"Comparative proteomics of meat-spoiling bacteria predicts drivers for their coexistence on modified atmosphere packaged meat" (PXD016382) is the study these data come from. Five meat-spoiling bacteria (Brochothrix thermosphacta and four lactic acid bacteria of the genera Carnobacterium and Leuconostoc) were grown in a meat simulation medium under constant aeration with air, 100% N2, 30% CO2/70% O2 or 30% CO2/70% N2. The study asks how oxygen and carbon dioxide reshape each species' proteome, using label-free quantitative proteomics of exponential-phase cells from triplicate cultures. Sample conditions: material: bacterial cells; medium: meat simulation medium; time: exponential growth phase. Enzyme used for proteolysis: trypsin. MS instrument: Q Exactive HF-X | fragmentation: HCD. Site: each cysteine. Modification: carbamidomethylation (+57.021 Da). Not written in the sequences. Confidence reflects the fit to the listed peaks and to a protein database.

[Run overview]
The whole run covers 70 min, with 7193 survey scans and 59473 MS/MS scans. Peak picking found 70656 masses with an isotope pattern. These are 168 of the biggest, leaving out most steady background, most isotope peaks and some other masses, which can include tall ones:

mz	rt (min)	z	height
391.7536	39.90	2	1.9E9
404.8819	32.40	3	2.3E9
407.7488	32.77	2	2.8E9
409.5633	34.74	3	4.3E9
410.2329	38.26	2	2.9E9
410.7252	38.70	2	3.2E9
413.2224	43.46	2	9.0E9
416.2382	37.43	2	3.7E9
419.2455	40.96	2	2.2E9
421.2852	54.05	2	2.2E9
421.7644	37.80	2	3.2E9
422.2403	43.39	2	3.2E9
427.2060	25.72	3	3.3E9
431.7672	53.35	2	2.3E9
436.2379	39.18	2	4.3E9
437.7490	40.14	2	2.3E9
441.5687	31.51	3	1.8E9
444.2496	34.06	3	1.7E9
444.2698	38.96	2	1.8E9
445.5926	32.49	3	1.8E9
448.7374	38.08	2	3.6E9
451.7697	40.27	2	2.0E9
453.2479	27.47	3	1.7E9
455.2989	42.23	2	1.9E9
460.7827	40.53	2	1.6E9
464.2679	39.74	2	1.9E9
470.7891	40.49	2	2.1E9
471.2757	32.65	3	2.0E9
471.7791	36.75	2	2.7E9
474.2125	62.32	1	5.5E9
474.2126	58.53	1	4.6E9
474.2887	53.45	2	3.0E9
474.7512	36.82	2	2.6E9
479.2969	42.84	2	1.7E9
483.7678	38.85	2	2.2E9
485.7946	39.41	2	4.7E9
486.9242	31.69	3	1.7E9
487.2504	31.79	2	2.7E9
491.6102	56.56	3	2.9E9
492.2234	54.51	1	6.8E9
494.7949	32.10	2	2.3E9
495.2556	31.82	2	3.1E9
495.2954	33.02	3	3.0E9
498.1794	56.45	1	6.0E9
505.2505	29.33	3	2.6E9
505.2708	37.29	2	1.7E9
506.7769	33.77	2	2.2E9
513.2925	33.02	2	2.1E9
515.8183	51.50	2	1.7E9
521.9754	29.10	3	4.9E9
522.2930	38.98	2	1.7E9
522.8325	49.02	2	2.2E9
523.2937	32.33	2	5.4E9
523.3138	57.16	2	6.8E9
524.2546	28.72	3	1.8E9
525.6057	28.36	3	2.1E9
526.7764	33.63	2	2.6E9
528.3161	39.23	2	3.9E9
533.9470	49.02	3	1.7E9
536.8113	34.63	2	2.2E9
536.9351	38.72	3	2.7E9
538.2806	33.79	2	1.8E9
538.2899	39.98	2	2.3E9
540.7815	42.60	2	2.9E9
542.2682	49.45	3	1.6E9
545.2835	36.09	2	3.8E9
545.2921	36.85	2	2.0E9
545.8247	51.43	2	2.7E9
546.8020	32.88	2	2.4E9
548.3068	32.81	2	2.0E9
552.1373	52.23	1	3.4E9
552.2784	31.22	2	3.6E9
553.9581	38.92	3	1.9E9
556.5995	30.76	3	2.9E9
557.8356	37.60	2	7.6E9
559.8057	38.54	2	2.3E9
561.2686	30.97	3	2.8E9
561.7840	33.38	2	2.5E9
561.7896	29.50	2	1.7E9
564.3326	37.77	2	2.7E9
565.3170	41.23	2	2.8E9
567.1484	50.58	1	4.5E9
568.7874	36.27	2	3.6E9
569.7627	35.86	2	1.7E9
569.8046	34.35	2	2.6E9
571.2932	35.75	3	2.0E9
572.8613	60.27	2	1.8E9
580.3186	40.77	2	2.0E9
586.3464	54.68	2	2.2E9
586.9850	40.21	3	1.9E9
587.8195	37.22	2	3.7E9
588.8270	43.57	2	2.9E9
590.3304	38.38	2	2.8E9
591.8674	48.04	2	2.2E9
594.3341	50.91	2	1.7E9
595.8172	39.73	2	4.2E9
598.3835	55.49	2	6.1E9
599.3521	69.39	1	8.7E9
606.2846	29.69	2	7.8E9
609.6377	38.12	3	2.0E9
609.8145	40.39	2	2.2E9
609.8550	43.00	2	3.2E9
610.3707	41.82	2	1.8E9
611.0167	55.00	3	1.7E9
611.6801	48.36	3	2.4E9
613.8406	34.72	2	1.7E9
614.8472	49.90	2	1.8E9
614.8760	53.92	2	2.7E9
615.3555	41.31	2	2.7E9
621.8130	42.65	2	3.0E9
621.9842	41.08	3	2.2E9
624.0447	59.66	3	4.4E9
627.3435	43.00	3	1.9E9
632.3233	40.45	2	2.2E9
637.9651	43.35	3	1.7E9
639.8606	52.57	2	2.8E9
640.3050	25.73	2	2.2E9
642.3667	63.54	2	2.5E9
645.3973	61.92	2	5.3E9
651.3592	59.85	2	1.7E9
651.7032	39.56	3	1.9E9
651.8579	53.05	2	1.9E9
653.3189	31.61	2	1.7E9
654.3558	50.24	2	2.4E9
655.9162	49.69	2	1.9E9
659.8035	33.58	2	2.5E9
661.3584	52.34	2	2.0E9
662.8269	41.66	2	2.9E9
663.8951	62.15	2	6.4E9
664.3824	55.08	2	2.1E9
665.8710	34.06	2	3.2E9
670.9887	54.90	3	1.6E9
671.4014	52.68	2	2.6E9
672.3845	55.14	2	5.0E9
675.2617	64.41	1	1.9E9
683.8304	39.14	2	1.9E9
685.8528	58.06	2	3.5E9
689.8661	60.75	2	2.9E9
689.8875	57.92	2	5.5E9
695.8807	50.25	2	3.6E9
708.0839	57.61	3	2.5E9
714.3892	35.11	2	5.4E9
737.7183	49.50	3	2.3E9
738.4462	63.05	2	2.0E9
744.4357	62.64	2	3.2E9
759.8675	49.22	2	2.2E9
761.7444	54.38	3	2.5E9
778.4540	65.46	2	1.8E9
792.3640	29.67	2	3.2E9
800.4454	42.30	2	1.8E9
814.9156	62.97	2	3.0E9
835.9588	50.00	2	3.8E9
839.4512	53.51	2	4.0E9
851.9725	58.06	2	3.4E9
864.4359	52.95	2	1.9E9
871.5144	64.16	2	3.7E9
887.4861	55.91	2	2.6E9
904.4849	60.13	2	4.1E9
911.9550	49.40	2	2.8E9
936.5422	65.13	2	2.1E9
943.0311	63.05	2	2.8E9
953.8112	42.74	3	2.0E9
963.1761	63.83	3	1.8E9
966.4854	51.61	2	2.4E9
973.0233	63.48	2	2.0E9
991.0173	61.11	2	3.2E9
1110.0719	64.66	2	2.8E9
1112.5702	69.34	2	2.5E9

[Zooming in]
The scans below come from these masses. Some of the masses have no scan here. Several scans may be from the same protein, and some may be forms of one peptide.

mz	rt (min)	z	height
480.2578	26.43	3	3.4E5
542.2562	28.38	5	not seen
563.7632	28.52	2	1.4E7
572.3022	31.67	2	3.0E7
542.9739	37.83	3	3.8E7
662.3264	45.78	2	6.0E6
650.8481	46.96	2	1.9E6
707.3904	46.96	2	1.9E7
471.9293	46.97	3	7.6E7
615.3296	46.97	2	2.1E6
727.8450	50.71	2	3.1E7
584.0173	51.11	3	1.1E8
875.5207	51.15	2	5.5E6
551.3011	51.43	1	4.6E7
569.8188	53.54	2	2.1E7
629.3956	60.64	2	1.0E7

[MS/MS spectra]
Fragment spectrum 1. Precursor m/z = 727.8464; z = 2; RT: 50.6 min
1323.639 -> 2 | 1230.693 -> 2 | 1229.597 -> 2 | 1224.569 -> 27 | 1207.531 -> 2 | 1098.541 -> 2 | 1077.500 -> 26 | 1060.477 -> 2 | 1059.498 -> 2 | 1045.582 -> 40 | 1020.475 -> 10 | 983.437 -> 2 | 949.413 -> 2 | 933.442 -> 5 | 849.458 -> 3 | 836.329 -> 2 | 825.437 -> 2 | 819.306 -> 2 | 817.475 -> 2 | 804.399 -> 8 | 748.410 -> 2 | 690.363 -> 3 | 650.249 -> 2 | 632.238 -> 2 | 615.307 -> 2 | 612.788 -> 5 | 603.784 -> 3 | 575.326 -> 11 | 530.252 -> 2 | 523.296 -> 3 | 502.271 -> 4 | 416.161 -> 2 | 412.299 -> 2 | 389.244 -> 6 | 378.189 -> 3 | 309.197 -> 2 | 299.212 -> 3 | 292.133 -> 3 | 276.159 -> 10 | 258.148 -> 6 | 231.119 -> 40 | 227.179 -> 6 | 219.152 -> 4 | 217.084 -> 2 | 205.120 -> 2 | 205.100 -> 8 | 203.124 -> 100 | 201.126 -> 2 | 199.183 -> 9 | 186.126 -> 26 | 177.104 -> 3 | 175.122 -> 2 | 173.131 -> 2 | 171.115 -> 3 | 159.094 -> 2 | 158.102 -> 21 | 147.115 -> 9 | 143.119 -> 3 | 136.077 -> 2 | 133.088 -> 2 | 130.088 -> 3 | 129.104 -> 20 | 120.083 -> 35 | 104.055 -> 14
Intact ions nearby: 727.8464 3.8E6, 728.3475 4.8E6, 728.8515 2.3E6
Leading candidate: MVFGSENDWIEK - 99%
Peak labels:
m/z 203.124: a2
m/z 231.119: b2
m/z 120.083: Imm-F
m/z 1224.569: y10
m/z 1077.500: y9
m/z 129.104: y1-H2O
m/z 104.055: Imm-M
m/z 575.326: y4
m/z 1020.475: y8
m/z 276.159: y2
m/z 147.115: y1
m/z 205.100: internal FG
m/z 804.399: y6
m/z 389.244: y3
m/z 258.148: y2-H2O
m/z 933.442: y7
m/z 612.788: y10²⁺
m/z 130.088: y1-NH3
m/z 177.104: internal FG-CO
m/z 378.189: b3
m/z 292.133: internal FGS
m/z 603.784: y10-H2O²⁺
m/z 416.161: internal NDW
m/z 217.084: internal SE
m/z 1060.477: y9-NH3
m/z 159.094: Imm-W
m/z 530.252: y9-H2O²⁺
m/z 1323.639: y11

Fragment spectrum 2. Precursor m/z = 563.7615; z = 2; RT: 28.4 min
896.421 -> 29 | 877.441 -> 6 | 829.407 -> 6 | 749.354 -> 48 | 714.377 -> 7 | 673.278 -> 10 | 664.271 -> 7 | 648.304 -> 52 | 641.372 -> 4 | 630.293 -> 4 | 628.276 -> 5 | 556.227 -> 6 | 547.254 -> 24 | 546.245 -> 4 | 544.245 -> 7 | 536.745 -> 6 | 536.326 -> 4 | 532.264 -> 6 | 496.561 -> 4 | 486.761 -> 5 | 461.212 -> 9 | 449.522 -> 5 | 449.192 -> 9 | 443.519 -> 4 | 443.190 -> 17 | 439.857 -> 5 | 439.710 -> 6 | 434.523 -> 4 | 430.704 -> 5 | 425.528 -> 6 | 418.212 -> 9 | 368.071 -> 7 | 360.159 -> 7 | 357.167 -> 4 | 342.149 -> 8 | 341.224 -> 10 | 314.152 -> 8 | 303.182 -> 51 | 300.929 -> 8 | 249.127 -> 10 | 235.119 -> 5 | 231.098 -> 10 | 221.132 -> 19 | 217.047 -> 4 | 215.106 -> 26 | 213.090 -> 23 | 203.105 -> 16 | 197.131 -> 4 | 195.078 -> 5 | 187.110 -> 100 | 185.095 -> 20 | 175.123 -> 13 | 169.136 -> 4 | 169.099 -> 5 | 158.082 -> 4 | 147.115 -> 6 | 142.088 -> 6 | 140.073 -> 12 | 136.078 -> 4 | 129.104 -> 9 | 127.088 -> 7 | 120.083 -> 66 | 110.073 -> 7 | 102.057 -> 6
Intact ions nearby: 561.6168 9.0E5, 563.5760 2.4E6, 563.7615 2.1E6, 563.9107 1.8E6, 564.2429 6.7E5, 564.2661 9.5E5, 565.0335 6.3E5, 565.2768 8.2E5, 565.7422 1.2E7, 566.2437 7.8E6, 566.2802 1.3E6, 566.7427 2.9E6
Leading candidate: ETFTTEDQR - 99%
Peak labels:
m/z 120.083: Imm-F
m/z 648.304: y5
m/z 303.182: y2
m/z 749.354: y6
m/z 896.421: y7
m/z 547.254: y4
m/z 213.090: b2-H2O
m/z 221.132: internal TF-CO
m/z 203.105: a2
m/z 175.123: y1
m/z 249.127: internal TF
m/z 231.098: b2
m/z 461.212: b4-H2O
m/z 418.212: y3
m/z 360.159: b3-H2O
m/z 102.057: a1
m/z 439.710: y7-H2O²⁺
m/z 630.293: y5-H2O

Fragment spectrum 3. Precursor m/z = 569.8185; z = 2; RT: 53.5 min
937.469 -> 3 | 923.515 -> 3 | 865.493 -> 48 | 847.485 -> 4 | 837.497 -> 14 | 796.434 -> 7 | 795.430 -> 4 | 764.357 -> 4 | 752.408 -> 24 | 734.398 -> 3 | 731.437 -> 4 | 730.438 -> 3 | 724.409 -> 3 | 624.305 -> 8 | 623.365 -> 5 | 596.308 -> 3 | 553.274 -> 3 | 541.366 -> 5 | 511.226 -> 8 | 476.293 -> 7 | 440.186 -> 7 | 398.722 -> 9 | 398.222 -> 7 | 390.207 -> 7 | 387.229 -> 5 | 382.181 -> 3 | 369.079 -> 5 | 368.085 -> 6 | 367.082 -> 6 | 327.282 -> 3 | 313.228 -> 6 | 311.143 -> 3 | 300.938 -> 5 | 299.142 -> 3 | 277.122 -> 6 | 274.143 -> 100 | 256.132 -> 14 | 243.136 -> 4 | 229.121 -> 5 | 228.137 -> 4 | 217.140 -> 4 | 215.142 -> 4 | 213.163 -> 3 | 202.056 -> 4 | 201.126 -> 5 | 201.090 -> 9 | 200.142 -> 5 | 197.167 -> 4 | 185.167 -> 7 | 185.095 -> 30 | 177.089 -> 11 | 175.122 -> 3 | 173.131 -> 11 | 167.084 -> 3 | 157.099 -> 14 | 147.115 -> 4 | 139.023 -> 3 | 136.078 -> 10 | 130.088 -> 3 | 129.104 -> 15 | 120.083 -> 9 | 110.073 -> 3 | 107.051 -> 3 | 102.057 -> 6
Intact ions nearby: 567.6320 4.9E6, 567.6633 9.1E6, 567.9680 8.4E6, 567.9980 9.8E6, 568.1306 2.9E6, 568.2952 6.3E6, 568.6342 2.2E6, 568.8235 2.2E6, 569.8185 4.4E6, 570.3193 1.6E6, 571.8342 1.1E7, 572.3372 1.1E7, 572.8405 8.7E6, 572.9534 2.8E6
Leading candidate: KLAYFELPSA - 99%
Peak labels:
m/z 274.143: y3
m/z 865.493: b7
m/z 185.095: internal PS
m/z 752.408: b6
m/z 837.497: a7
m/z 256.132: y3-H2O
m/z 157.099: internal PS-CO
m/z 177.089: y2
m/z 136.078: Imm-Y
m/z 120.083: Imm-F
m/z 511.226: internal AYFE
m/z 390.207: internal FEL
m/z 476.293: b4
m/z 440.186: internal YFE
m/z 277.122: internal FE
m/z 313.228: b3
m/z 102.057: Imm-E
m/z 623.365: b5
m/z 387.229: y4
m/z 847.485: b7-H2O
m/z 215.142: internal EL-CO
m/z 243.136: internal EL
m/z 553.274: internal YFEL
m/z 724.409: a6
m/z 311.143: internal YF
m/z 734.398: b6-H2O
m/z 167.084: internal PS-H2O
m/z 382.181: internal AYF

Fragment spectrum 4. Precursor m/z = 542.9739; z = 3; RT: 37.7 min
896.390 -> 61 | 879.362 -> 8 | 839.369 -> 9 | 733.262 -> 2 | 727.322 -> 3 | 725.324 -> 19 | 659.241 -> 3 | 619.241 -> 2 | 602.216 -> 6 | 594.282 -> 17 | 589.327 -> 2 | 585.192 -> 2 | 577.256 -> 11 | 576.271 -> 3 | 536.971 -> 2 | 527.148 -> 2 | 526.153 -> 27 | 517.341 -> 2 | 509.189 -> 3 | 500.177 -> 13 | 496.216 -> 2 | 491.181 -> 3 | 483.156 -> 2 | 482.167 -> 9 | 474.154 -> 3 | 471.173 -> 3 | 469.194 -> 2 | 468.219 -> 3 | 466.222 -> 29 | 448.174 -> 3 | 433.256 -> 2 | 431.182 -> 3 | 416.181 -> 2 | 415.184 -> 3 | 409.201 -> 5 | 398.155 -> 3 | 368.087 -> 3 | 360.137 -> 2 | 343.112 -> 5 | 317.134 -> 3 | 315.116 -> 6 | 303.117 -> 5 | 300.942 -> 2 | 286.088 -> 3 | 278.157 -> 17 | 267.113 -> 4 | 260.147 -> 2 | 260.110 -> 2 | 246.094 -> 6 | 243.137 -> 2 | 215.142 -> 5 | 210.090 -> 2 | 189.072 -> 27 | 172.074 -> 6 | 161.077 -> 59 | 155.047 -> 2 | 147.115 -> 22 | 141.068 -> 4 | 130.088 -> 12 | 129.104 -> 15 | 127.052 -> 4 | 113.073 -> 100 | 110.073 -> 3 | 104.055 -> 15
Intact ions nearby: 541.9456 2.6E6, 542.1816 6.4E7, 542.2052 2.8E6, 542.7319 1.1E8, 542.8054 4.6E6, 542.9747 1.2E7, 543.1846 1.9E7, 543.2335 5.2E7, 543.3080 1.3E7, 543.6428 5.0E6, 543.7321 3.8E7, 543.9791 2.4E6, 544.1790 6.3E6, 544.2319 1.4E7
Leading candidate: none found

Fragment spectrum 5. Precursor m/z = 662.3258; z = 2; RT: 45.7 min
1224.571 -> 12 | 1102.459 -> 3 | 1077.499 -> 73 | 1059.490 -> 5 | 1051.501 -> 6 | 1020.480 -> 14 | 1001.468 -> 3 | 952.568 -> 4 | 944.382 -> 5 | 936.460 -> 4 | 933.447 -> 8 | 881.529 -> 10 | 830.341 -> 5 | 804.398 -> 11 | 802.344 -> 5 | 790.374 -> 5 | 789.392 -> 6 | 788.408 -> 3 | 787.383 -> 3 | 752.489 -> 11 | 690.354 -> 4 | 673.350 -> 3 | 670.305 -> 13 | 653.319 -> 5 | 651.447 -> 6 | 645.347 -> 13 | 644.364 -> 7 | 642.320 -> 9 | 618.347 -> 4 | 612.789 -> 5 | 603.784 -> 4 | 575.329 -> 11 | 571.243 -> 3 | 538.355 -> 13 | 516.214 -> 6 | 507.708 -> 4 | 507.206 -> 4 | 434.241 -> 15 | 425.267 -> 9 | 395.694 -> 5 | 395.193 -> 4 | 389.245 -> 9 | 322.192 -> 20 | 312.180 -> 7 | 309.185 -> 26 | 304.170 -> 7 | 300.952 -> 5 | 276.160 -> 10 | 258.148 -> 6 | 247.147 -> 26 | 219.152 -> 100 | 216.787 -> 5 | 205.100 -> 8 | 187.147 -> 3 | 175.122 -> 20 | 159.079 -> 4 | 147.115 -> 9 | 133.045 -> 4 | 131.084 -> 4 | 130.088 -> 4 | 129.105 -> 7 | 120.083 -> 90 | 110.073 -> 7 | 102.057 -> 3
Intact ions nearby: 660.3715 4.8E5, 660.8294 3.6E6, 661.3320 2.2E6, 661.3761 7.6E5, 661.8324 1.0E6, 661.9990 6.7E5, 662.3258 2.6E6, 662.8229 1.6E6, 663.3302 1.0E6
Against scan 1, this peptide measures about 131.04 Da lighter. Recurring here: scan 1's y3, y4, y6, y7, y8, y9, y10 and y10²⁺. Shifted by that mass: that scan's b3 to 247.147 (b2 here).
Leading candidate: VFGSENDWIEK - 99%
Peak labels:
m/z 219.152: a2
m/z 120.083: Imm-F
m/z 1077.499: y9
m/z 247.147: b2
m/z 1020.480: y8
m/z 1224.571: y10
m/z 804.398: y6
m/z 575.329: y4
m/z 276.160: y2
m/z 147.115: y1
m/z 389.245: y3
m/z 933.447: y7
m/z 205.100: internal FG
m/z 129.105: y1-H2O
m/z 304.170: b3
m/z 258.148: y2-H2O
m/z 1059.490: y9-H2O
m/z 653.319: p-H2O²⁺
m/z 612.789: y10²⁺
m/z 603.784: y10-H2O²⁺
m/z 690.354: y5
m/z 130.088: y1-NH3
m/z 102.057: Imm-E
m/z 787.383: y6-NH3

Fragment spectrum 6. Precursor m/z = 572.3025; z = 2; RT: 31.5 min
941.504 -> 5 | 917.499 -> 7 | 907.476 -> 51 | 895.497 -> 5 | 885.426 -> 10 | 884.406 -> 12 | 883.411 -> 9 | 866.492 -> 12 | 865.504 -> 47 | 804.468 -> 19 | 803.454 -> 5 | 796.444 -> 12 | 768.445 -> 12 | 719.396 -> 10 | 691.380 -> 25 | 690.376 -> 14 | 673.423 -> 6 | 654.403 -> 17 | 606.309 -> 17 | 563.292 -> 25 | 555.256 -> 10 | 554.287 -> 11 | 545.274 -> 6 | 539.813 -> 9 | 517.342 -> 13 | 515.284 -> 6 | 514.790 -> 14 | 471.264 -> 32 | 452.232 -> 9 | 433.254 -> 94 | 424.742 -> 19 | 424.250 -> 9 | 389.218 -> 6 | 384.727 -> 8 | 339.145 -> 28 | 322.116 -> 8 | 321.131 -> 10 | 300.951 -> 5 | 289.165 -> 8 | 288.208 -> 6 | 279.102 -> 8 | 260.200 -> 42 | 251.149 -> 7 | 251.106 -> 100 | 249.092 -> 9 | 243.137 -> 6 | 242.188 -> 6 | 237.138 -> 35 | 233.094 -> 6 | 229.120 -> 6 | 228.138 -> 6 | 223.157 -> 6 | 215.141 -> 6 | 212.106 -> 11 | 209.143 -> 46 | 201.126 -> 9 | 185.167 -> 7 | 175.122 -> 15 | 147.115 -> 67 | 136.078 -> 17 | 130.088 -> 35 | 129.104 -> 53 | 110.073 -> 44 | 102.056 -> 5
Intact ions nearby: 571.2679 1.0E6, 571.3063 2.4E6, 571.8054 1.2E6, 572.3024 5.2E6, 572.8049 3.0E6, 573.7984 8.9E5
Leading candidate: DYPNHSGIIK - 99%
Peak labels:
m/z 251.106: a2
m/z 433.254: y8²⁺
m/z 147.115: y1
m/z 129.104: y1-H2O
m/z 865.504: y8
m/z 110.073: Imm-H
m/z 260.200: y2
m/z 130.088: y1-NH3
m/z 339.145: internal NHS
m/z 563.292: p-H2O²⁺
m/z 424.742: y8-NH3²⁺
m/z 654.403: y6
m/z 606.309: internal PNHSGI
m/z 136.078: Imm-Y
m/z 514.790: y9²⁺
m/z 517.342: y5
m/z 884.406: b8
m/z 768.445: y7
m/z 212.106: internal PN
m/z 424.250: y8-H2O²⁺
m/z 279.102: b2
m/z 384.727: y7²⁺
m/z 242.188: y2-H2O

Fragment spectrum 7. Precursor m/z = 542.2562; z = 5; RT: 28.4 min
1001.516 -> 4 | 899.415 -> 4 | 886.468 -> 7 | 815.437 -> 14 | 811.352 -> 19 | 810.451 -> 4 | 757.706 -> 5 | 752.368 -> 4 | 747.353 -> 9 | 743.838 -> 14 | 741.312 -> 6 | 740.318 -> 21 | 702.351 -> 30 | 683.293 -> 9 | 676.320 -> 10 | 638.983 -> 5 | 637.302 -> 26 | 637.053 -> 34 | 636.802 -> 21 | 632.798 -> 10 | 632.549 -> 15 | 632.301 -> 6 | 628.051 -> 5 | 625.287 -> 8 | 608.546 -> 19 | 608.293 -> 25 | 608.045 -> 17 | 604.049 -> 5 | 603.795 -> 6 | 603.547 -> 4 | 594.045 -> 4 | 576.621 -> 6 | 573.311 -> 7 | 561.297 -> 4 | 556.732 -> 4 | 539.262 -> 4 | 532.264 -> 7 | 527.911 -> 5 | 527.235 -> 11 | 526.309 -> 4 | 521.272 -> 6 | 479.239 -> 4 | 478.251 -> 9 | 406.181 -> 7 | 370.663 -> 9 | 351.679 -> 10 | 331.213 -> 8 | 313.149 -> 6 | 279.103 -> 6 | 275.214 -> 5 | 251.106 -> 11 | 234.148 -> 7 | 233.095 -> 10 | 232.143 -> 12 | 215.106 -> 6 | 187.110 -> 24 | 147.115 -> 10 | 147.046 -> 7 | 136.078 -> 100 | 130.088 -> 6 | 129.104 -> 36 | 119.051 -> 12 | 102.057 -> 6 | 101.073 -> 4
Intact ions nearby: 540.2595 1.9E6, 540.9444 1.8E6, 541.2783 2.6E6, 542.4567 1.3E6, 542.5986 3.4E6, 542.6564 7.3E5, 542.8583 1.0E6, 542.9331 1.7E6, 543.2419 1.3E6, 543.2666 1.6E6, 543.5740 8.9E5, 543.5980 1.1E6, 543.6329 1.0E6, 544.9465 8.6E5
Leading candidate: unknown

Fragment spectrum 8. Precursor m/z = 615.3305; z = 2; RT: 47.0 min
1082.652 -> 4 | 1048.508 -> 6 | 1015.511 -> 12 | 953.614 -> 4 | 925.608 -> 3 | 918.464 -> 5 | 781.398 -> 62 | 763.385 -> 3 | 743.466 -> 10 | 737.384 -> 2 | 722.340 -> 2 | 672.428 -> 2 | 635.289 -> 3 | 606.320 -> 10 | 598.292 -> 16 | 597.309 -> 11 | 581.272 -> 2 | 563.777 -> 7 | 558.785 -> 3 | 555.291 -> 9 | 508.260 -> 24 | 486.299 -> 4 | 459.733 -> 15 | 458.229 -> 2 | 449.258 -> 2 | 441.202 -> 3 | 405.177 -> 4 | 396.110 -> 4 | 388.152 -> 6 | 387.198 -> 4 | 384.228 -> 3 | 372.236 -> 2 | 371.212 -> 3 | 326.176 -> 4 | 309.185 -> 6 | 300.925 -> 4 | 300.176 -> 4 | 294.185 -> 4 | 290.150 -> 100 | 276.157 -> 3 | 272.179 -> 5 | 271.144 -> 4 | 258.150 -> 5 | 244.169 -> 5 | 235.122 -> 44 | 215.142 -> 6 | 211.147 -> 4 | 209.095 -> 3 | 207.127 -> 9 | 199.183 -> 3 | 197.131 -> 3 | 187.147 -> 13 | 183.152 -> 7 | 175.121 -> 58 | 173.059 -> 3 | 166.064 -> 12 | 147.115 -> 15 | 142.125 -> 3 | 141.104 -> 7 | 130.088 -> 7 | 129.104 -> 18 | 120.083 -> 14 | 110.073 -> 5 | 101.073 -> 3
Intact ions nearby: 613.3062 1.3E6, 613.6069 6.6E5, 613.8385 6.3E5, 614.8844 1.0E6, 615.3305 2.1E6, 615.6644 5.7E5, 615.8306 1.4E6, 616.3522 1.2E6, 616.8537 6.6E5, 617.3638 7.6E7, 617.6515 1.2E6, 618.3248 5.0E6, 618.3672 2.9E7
Leading candidate: LTPHPEGGFFK - 99%
Peak labels:
m/z 781.398: y7
m/z 508.260: y9²⁺
m/z 129.104: y1-H2O
m/z 147.115: y1
m/z 459.733: y8²⁺
m/z 120.083: Imm-F
m/z 187.147: a2
m/z 1015.511: y9
m/z 606.320: p-H2O²⁺
m/z 130.088: y1-NH3
m/z 215.142: b2
m/z 110.073: Imm-H
m/z 918.464: y8
m/z 294.185: y2
m/z 558.785: y10²⁺
m/z 635.289: internal PEGGFF
m/z 197.131: b2-H2O
m/z 763.385: y7-H2O
m/z 449.258: b4

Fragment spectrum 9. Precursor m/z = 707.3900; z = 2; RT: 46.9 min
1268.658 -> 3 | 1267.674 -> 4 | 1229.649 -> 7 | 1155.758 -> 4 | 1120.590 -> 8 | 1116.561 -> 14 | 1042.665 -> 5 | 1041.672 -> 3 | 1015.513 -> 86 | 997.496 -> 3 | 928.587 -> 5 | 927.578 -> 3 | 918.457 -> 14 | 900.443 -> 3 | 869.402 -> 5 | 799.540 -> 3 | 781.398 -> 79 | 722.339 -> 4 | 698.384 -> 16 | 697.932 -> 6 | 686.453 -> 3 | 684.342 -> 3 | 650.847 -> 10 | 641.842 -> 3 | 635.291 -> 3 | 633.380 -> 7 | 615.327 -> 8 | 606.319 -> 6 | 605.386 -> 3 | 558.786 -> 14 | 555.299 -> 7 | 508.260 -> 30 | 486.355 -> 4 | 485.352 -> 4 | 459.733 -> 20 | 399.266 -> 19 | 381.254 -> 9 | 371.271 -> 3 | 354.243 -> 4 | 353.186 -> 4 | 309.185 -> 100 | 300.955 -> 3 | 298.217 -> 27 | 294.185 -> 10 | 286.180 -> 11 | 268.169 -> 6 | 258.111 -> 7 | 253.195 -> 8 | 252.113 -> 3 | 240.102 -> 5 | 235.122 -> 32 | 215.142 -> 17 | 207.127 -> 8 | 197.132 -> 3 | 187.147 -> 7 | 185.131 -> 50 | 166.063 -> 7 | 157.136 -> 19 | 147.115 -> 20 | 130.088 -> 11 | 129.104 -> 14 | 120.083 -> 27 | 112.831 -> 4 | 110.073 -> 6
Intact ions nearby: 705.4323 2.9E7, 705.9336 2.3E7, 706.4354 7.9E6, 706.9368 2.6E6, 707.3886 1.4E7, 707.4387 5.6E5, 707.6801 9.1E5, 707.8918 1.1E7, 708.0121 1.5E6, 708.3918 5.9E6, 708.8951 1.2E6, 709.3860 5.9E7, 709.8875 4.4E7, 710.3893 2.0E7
Against scan 8, this peptide measures about 184.12 Da heavier. The two peak together, so the shorter may have broken off the longer in the ion source. Recurring here: scan 8's y1, y2, y7, y8, y8²⁺, y9, y9²⁺ and y10²⁺. Shifted by that mass: that scan's b2 to 399.266 (b4 here), b4 to 633.380 (b6 here).
Leading candidate: LALTPHPEGGFFK - 99%
Peak labels:
m/z 1015.513: y9
m/z 781.398: y7
m/z 185.131: b2
m/z 235.122: internal PH
m/z 508.260: y9²⁺
m/z 298.217: b3
m/z 120.083: Imm-F
m/z 459.733: y8²⁺
m/z 147.115: y1
m/z 399.266: b4
m/z 157.136: a2
m/z 215.142: internal LT
m/z 698.384: p-H2O²⁺
m/z 1116.561: y10
m/z 918.457: y8
m/z 558.786: y10²⁺
m/z 129.104: y1-H2O
m/z 286.180: internal ALT
m/z 130.088: y1-NH3
m/z 650.847: y12²⁺
m/z 294.185: y2
m/z 381.254: b4-H2O
m/z 207.127: internal PH-CO
m/z 1120.590: b11
m/z 615.327: y11²⁺
m/z 633.380: b6
m/z 555.299: y5
m/z 1229.649: y11
m/z 187.147: internal LT-CO
m/z 110.073: Imm-H
m/z 606.319: y11-H2O²⁺
m/z 268.169: internal ALT-H2O
m/z 1267.674: b12
m/z 605.386: a6
m/z 684.342: y6
m/z 997.496: y9-H2O
m/z 635.291: internal PEGGFF
m/z 197.132: internal LT-H2O
m/z 641.842: y12-H2O²⁺
m/z 371.271: a4
m/z 900.443: y8-H2O

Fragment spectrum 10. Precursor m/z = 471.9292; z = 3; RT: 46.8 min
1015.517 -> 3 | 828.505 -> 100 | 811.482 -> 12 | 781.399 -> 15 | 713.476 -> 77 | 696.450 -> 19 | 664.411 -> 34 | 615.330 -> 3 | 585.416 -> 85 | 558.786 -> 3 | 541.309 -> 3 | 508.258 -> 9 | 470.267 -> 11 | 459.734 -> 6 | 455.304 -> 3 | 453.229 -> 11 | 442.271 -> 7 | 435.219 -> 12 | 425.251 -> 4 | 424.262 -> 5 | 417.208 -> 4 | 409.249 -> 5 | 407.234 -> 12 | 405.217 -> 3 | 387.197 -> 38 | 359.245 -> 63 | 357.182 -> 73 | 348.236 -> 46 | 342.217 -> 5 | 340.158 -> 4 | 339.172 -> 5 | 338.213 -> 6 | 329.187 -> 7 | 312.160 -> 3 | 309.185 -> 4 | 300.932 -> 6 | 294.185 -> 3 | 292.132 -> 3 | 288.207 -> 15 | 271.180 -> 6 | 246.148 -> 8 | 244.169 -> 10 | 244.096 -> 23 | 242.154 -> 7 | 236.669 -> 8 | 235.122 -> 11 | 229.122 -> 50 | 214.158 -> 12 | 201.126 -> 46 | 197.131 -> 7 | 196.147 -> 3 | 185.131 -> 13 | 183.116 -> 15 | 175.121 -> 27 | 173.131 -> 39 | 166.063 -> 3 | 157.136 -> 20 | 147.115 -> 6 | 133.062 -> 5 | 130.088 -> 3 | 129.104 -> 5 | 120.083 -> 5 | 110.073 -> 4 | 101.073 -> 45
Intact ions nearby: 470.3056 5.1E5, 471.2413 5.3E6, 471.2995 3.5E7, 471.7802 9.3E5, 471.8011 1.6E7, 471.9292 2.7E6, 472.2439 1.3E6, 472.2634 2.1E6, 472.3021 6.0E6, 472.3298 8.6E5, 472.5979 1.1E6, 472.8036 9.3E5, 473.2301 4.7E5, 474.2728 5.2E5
The same neutral mass as scan 9, at another charge and at about the same time. The peaks in common include that scan's y1, y2, y7, y8²⁺, y9, y9²⁺, y10²⁺ and y11²⁺.
Leading candidate: LALTPHPEGGFFK - 90%
Peak labels:
m/z 157.136: a2
m/z 781.399: y7
m/z 185.131: b2
m/z 508.258: y9²⁺
m/z 459.734: y8²⁺
m/z 147.115: y1
m/z 120.083: Imm-F
m/z 129.104: y1-H2O
m/z 110.073: Imm-H
m/z 1015.517: y9
m/z 294.185: y2
m/z 130.088: y1-NH3
m/z 615.330: y11²⁺
m/z 558.786: y10²⁺
Further peaks fit a co-eluting peptide: IDQIIALR, charge 2, m/z 471.30; its peaks: y1 175.121, b2 229.122, y2 288.207, b3 357.182, y3 359.245, b4 470.267, y5 585.416, y6 713.476, y7 828.505

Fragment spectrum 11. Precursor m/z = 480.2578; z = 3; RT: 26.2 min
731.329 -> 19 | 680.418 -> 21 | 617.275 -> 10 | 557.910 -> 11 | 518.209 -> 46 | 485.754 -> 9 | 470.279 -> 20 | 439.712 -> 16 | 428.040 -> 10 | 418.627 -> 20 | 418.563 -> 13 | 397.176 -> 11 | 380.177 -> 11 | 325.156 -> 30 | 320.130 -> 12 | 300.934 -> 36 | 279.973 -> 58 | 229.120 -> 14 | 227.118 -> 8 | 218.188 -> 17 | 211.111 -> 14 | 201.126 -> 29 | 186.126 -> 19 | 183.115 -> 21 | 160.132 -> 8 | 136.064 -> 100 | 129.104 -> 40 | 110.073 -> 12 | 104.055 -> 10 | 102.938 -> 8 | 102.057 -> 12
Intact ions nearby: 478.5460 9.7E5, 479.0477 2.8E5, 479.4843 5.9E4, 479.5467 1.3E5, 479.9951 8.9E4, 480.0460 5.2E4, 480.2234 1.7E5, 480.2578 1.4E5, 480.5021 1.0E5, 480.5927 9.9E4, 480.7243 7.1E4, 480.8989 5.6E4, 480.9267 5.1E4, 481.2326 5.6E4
Leading candidate: no reliable match

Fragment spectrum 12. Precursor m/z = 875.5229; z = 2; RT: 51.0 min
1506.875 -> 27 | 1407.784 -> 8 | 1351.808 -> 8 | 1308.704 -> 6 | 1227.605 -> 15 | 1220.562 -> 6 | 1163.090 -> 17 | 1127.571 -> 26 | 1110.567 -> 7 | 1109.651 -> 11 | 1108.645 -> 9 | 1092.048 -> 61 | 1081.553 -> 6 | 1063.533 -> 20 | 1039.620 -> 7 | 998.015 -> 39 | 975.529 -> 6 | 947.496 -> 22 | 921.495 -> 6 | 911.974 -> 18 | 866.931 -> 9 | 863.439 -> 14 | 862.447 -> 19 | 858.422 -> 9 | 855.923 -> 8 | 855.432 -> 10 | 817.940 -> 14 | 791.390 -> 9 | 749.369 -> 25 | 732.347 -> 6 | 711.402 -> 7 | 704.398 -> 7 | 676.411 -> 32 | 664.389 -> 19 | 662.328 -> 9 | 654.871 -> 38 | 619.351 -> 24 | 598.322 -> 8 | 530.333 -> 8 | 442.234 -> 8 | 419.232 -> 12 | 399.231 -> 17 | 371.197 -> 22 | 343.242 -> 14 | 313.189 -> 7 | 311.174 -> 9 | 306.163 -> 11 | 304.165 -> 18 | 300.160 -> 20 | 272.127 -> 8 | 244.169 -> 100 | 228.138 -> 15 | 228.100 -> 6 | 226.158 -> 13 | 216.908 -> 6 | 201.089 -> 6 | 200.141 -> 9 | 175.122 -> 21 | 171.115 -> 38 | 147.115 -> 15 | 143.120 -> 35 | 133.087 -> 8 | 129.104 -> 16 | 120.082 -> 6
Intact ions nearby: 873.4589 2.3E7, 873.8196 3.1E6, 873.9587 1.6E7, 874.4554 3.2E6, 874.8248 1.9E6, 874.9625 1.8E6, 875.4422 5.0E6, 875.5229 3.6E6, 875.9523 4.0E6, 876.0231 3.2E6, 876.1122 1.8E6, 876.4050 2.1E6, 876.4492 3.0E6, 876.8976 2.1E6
Leading candidate: LGLDPSKGEVLQAVVPK - 99%
Peak labels:
m/z 244.169: y2
m/z 654.871: b13²⁺
m/z 171.115: b2
m/z 143.120: a2
m/z 676.411: y13²⁺
m/z 1506.875: b15
m/z 619.351: b12²⁺
m/z 399.231: b4
m/z 129.104: y1-H2O
m/z 147.115: y1
m/z 343.242: y3
m/z 226.158: y2-H2O
m/z 1109.651: b11
m/z 1351.808: y13
m/z 1407.784: b14
m/z 1039.620: y10
m/z 711.402: b7
m/z 704.398: b14²⁺
m/z 313.189: internal PSK

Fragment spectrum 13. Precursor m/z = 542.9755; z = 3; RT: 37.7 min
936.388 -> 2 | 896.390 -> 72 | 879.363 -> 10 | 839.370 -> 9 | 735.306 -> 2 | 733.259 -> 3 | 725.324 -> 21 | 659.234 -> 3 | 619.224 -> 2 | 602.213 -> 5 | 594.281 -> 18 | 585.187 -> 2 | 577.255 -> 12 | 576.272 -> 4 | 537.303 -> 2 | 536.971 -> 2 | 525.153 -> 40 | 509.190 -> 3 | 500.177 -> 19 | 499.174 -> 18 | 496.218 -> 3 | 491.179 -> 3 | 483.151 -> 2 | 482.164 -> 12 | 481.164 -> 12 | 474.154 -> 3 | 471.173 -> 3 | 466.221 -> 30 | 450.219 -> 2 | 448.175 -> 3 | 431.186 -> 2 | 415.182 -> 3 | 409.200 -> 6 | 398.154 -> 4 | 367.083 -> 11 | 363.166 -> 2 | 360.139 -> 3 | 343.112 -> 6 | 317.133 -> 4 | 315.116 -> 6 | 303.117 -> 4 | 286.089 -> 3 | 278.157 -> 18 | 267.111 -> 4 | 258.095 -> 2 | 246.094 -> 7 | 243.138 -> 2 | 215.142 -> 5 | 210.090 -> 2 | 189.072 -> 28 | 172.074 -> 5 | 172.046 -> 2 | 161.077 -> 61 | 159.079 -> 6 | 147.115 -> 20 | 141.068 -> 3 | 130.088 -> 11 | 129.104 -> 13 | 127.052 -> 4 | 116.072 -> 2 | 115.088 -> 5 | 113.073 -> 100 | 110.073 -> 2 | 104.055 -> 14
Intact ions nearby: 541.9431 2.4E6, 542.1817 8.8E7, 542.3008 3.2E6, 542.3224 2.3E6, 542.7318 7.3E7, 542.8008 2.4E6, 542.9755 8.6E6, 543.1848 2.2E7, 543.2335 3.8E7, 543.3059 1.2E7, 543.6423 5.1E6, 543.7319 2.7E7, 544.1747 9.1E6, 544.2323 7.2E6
Leading candidate: unknown

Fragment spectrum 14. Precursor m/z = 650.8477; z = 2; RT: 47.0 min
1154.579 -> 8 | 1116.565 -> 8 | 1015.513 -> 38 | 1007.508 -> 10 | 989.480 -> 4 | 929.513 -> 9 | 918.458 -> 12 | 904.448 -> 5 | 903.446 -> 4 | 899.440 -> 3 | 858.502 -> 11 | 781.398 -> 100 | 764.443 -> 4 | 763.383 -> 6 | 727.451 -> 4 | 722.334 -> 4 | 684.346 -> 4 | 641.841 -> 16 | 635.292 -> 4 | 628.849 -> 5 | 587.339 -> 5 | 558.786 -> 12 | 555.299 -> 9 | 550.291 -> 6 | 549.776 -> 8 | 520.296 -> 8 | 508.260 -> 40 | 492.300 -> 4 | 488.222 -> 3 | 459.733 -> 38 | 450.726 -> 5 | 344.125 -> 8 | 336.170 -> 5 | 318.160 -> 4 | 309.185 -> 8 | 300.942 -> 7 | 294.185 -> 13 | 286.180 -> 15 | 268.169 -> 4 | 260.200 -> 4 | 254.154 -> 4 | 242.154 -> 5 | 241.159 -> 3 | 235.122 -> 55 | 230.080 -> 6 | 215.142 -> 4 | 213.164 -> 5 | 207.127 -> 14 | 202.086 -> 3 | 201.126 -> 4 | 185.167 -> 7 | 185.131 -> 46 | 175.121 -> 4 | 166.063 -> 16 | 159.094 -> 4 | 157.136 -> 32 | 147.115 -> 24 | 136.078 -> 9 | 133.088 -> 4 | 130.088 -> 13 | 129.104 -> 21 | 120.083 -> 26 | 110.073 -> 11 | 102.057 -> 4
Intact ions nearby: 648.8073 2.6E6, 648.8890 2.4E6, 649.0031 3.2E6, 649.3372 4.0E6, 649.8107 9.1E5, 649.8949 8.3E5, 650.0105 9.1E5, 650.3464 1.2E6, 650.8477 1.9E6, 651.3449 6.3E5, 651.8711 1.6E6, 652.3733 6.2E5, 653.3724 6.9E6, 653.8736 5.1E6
Relative to scan 8, this peptide measures about 71.03 Da heavier. The two peak together, so the shorter may have broken off the longer in the ion source. The peaks in common include scan 8's y1, y2, y7, y8, y8²⁺, y9, y9²⁺ and y10²⁺. Shifted by that mass: scan 8's b2 to 286.180 (b3 here), b4 to 520.296 (b5 here).
Leading candidate: ALTPHPEGGFFK - 99%
Peak labels:
m/z 781.398: y7
m/z 235.122: internal PH
m/z 185.131: b2
m/z 508.260: y9²⁺
m/z 1015.513: y9
m/z 459.733: y8²⁺
m/z 157.136: a2
m/z 120.083: Imm-F
m/z 147.115: y1
m/z 129.104: y1-H2O
m/z 641.841: p-H2O²⁺
m/z 286.180: b3
m/z 207.127: internal PH-CO
m/z 130.088: y1-NH3
m/z 294.185: y2
m/z 558.786: y10²⁺
m/z 918.458: y8
m/z 110.073: Imm-H
m/z 1007.508: b10
m/z 555.299: y5
m/z 520.296: b5
m/z 1116.565: y10
m/z 549.776: y10-H2O²⁺
m/z 1154.579: b11
m/z 763.383: y7-H2O
m/z 450.726: y8-H2O²⁺
m/z 336.170: internal TPH
m/z 492.300: a5
m/z 102.057: Imm-E
m/z 684.346: y6
m/z 635.292: internal PEGGFF
m/z 215.142: internal LT
m/z 268.169: b3-H2O
m/z 318.160: internal TPH-H2O
m/z 488.222: internal PEGGF

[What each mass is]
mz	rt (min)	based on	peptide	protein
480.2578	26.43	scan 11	unassigned	-
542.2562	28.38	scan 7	unassigned	-
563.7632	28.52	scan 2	ETFTTEDQR	a variant or close relative of Cupin domain-containing protein (A0AAW8R666)
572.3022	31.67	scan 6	DYPNHSGIIK	Cupin domain-containing protein (A0AAW8R666)
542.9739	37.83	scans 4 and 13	unassigned	-
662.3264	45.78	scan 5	VFGSENDWIEK	Cupin domain-containing protein (A0AAW8R666)
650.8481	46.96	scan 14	ALTPHPEGGFFK	Cupin domain-containing protein (A0AAW8R666)
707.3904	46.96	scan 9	LALTPHPEGGFFK	Cupin domain-containing protein (A0AAW8R666)
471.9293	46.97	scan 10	LALTPHPEGGFFK	Cupin domain-containing protein (A0AAW8R666)
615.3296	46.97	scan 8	LTPHPEGGFFK	Cupin domain-containing protein (A0AAW8R666)
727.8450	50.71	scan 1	MVFGSENDWIEK	Cupin domain-containing protein (A0AAW8R666)
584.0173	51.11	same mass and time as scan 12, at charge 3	LGLDPSKGEVLQAVVPK	Cupin domain-containing protein (A0AAW8R666)
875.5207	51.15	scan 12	LGLDPSKGEVLQAVVPK	Cupin domain-containing protein (A0AAW8R666)
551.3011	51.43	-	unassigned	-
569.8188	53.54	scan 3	KLAYFELPSA	Cupin domain-containing protein (A0AAW8R666)
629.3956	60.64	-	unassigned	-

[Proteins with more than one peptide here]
- Scans 1, 2, 3, 5, 6, 8, 9, 10, 12 and 14: 9 peptides of Cupin domain-containing protein (MX635_01885, A0AAW8R666) or of its close relatives.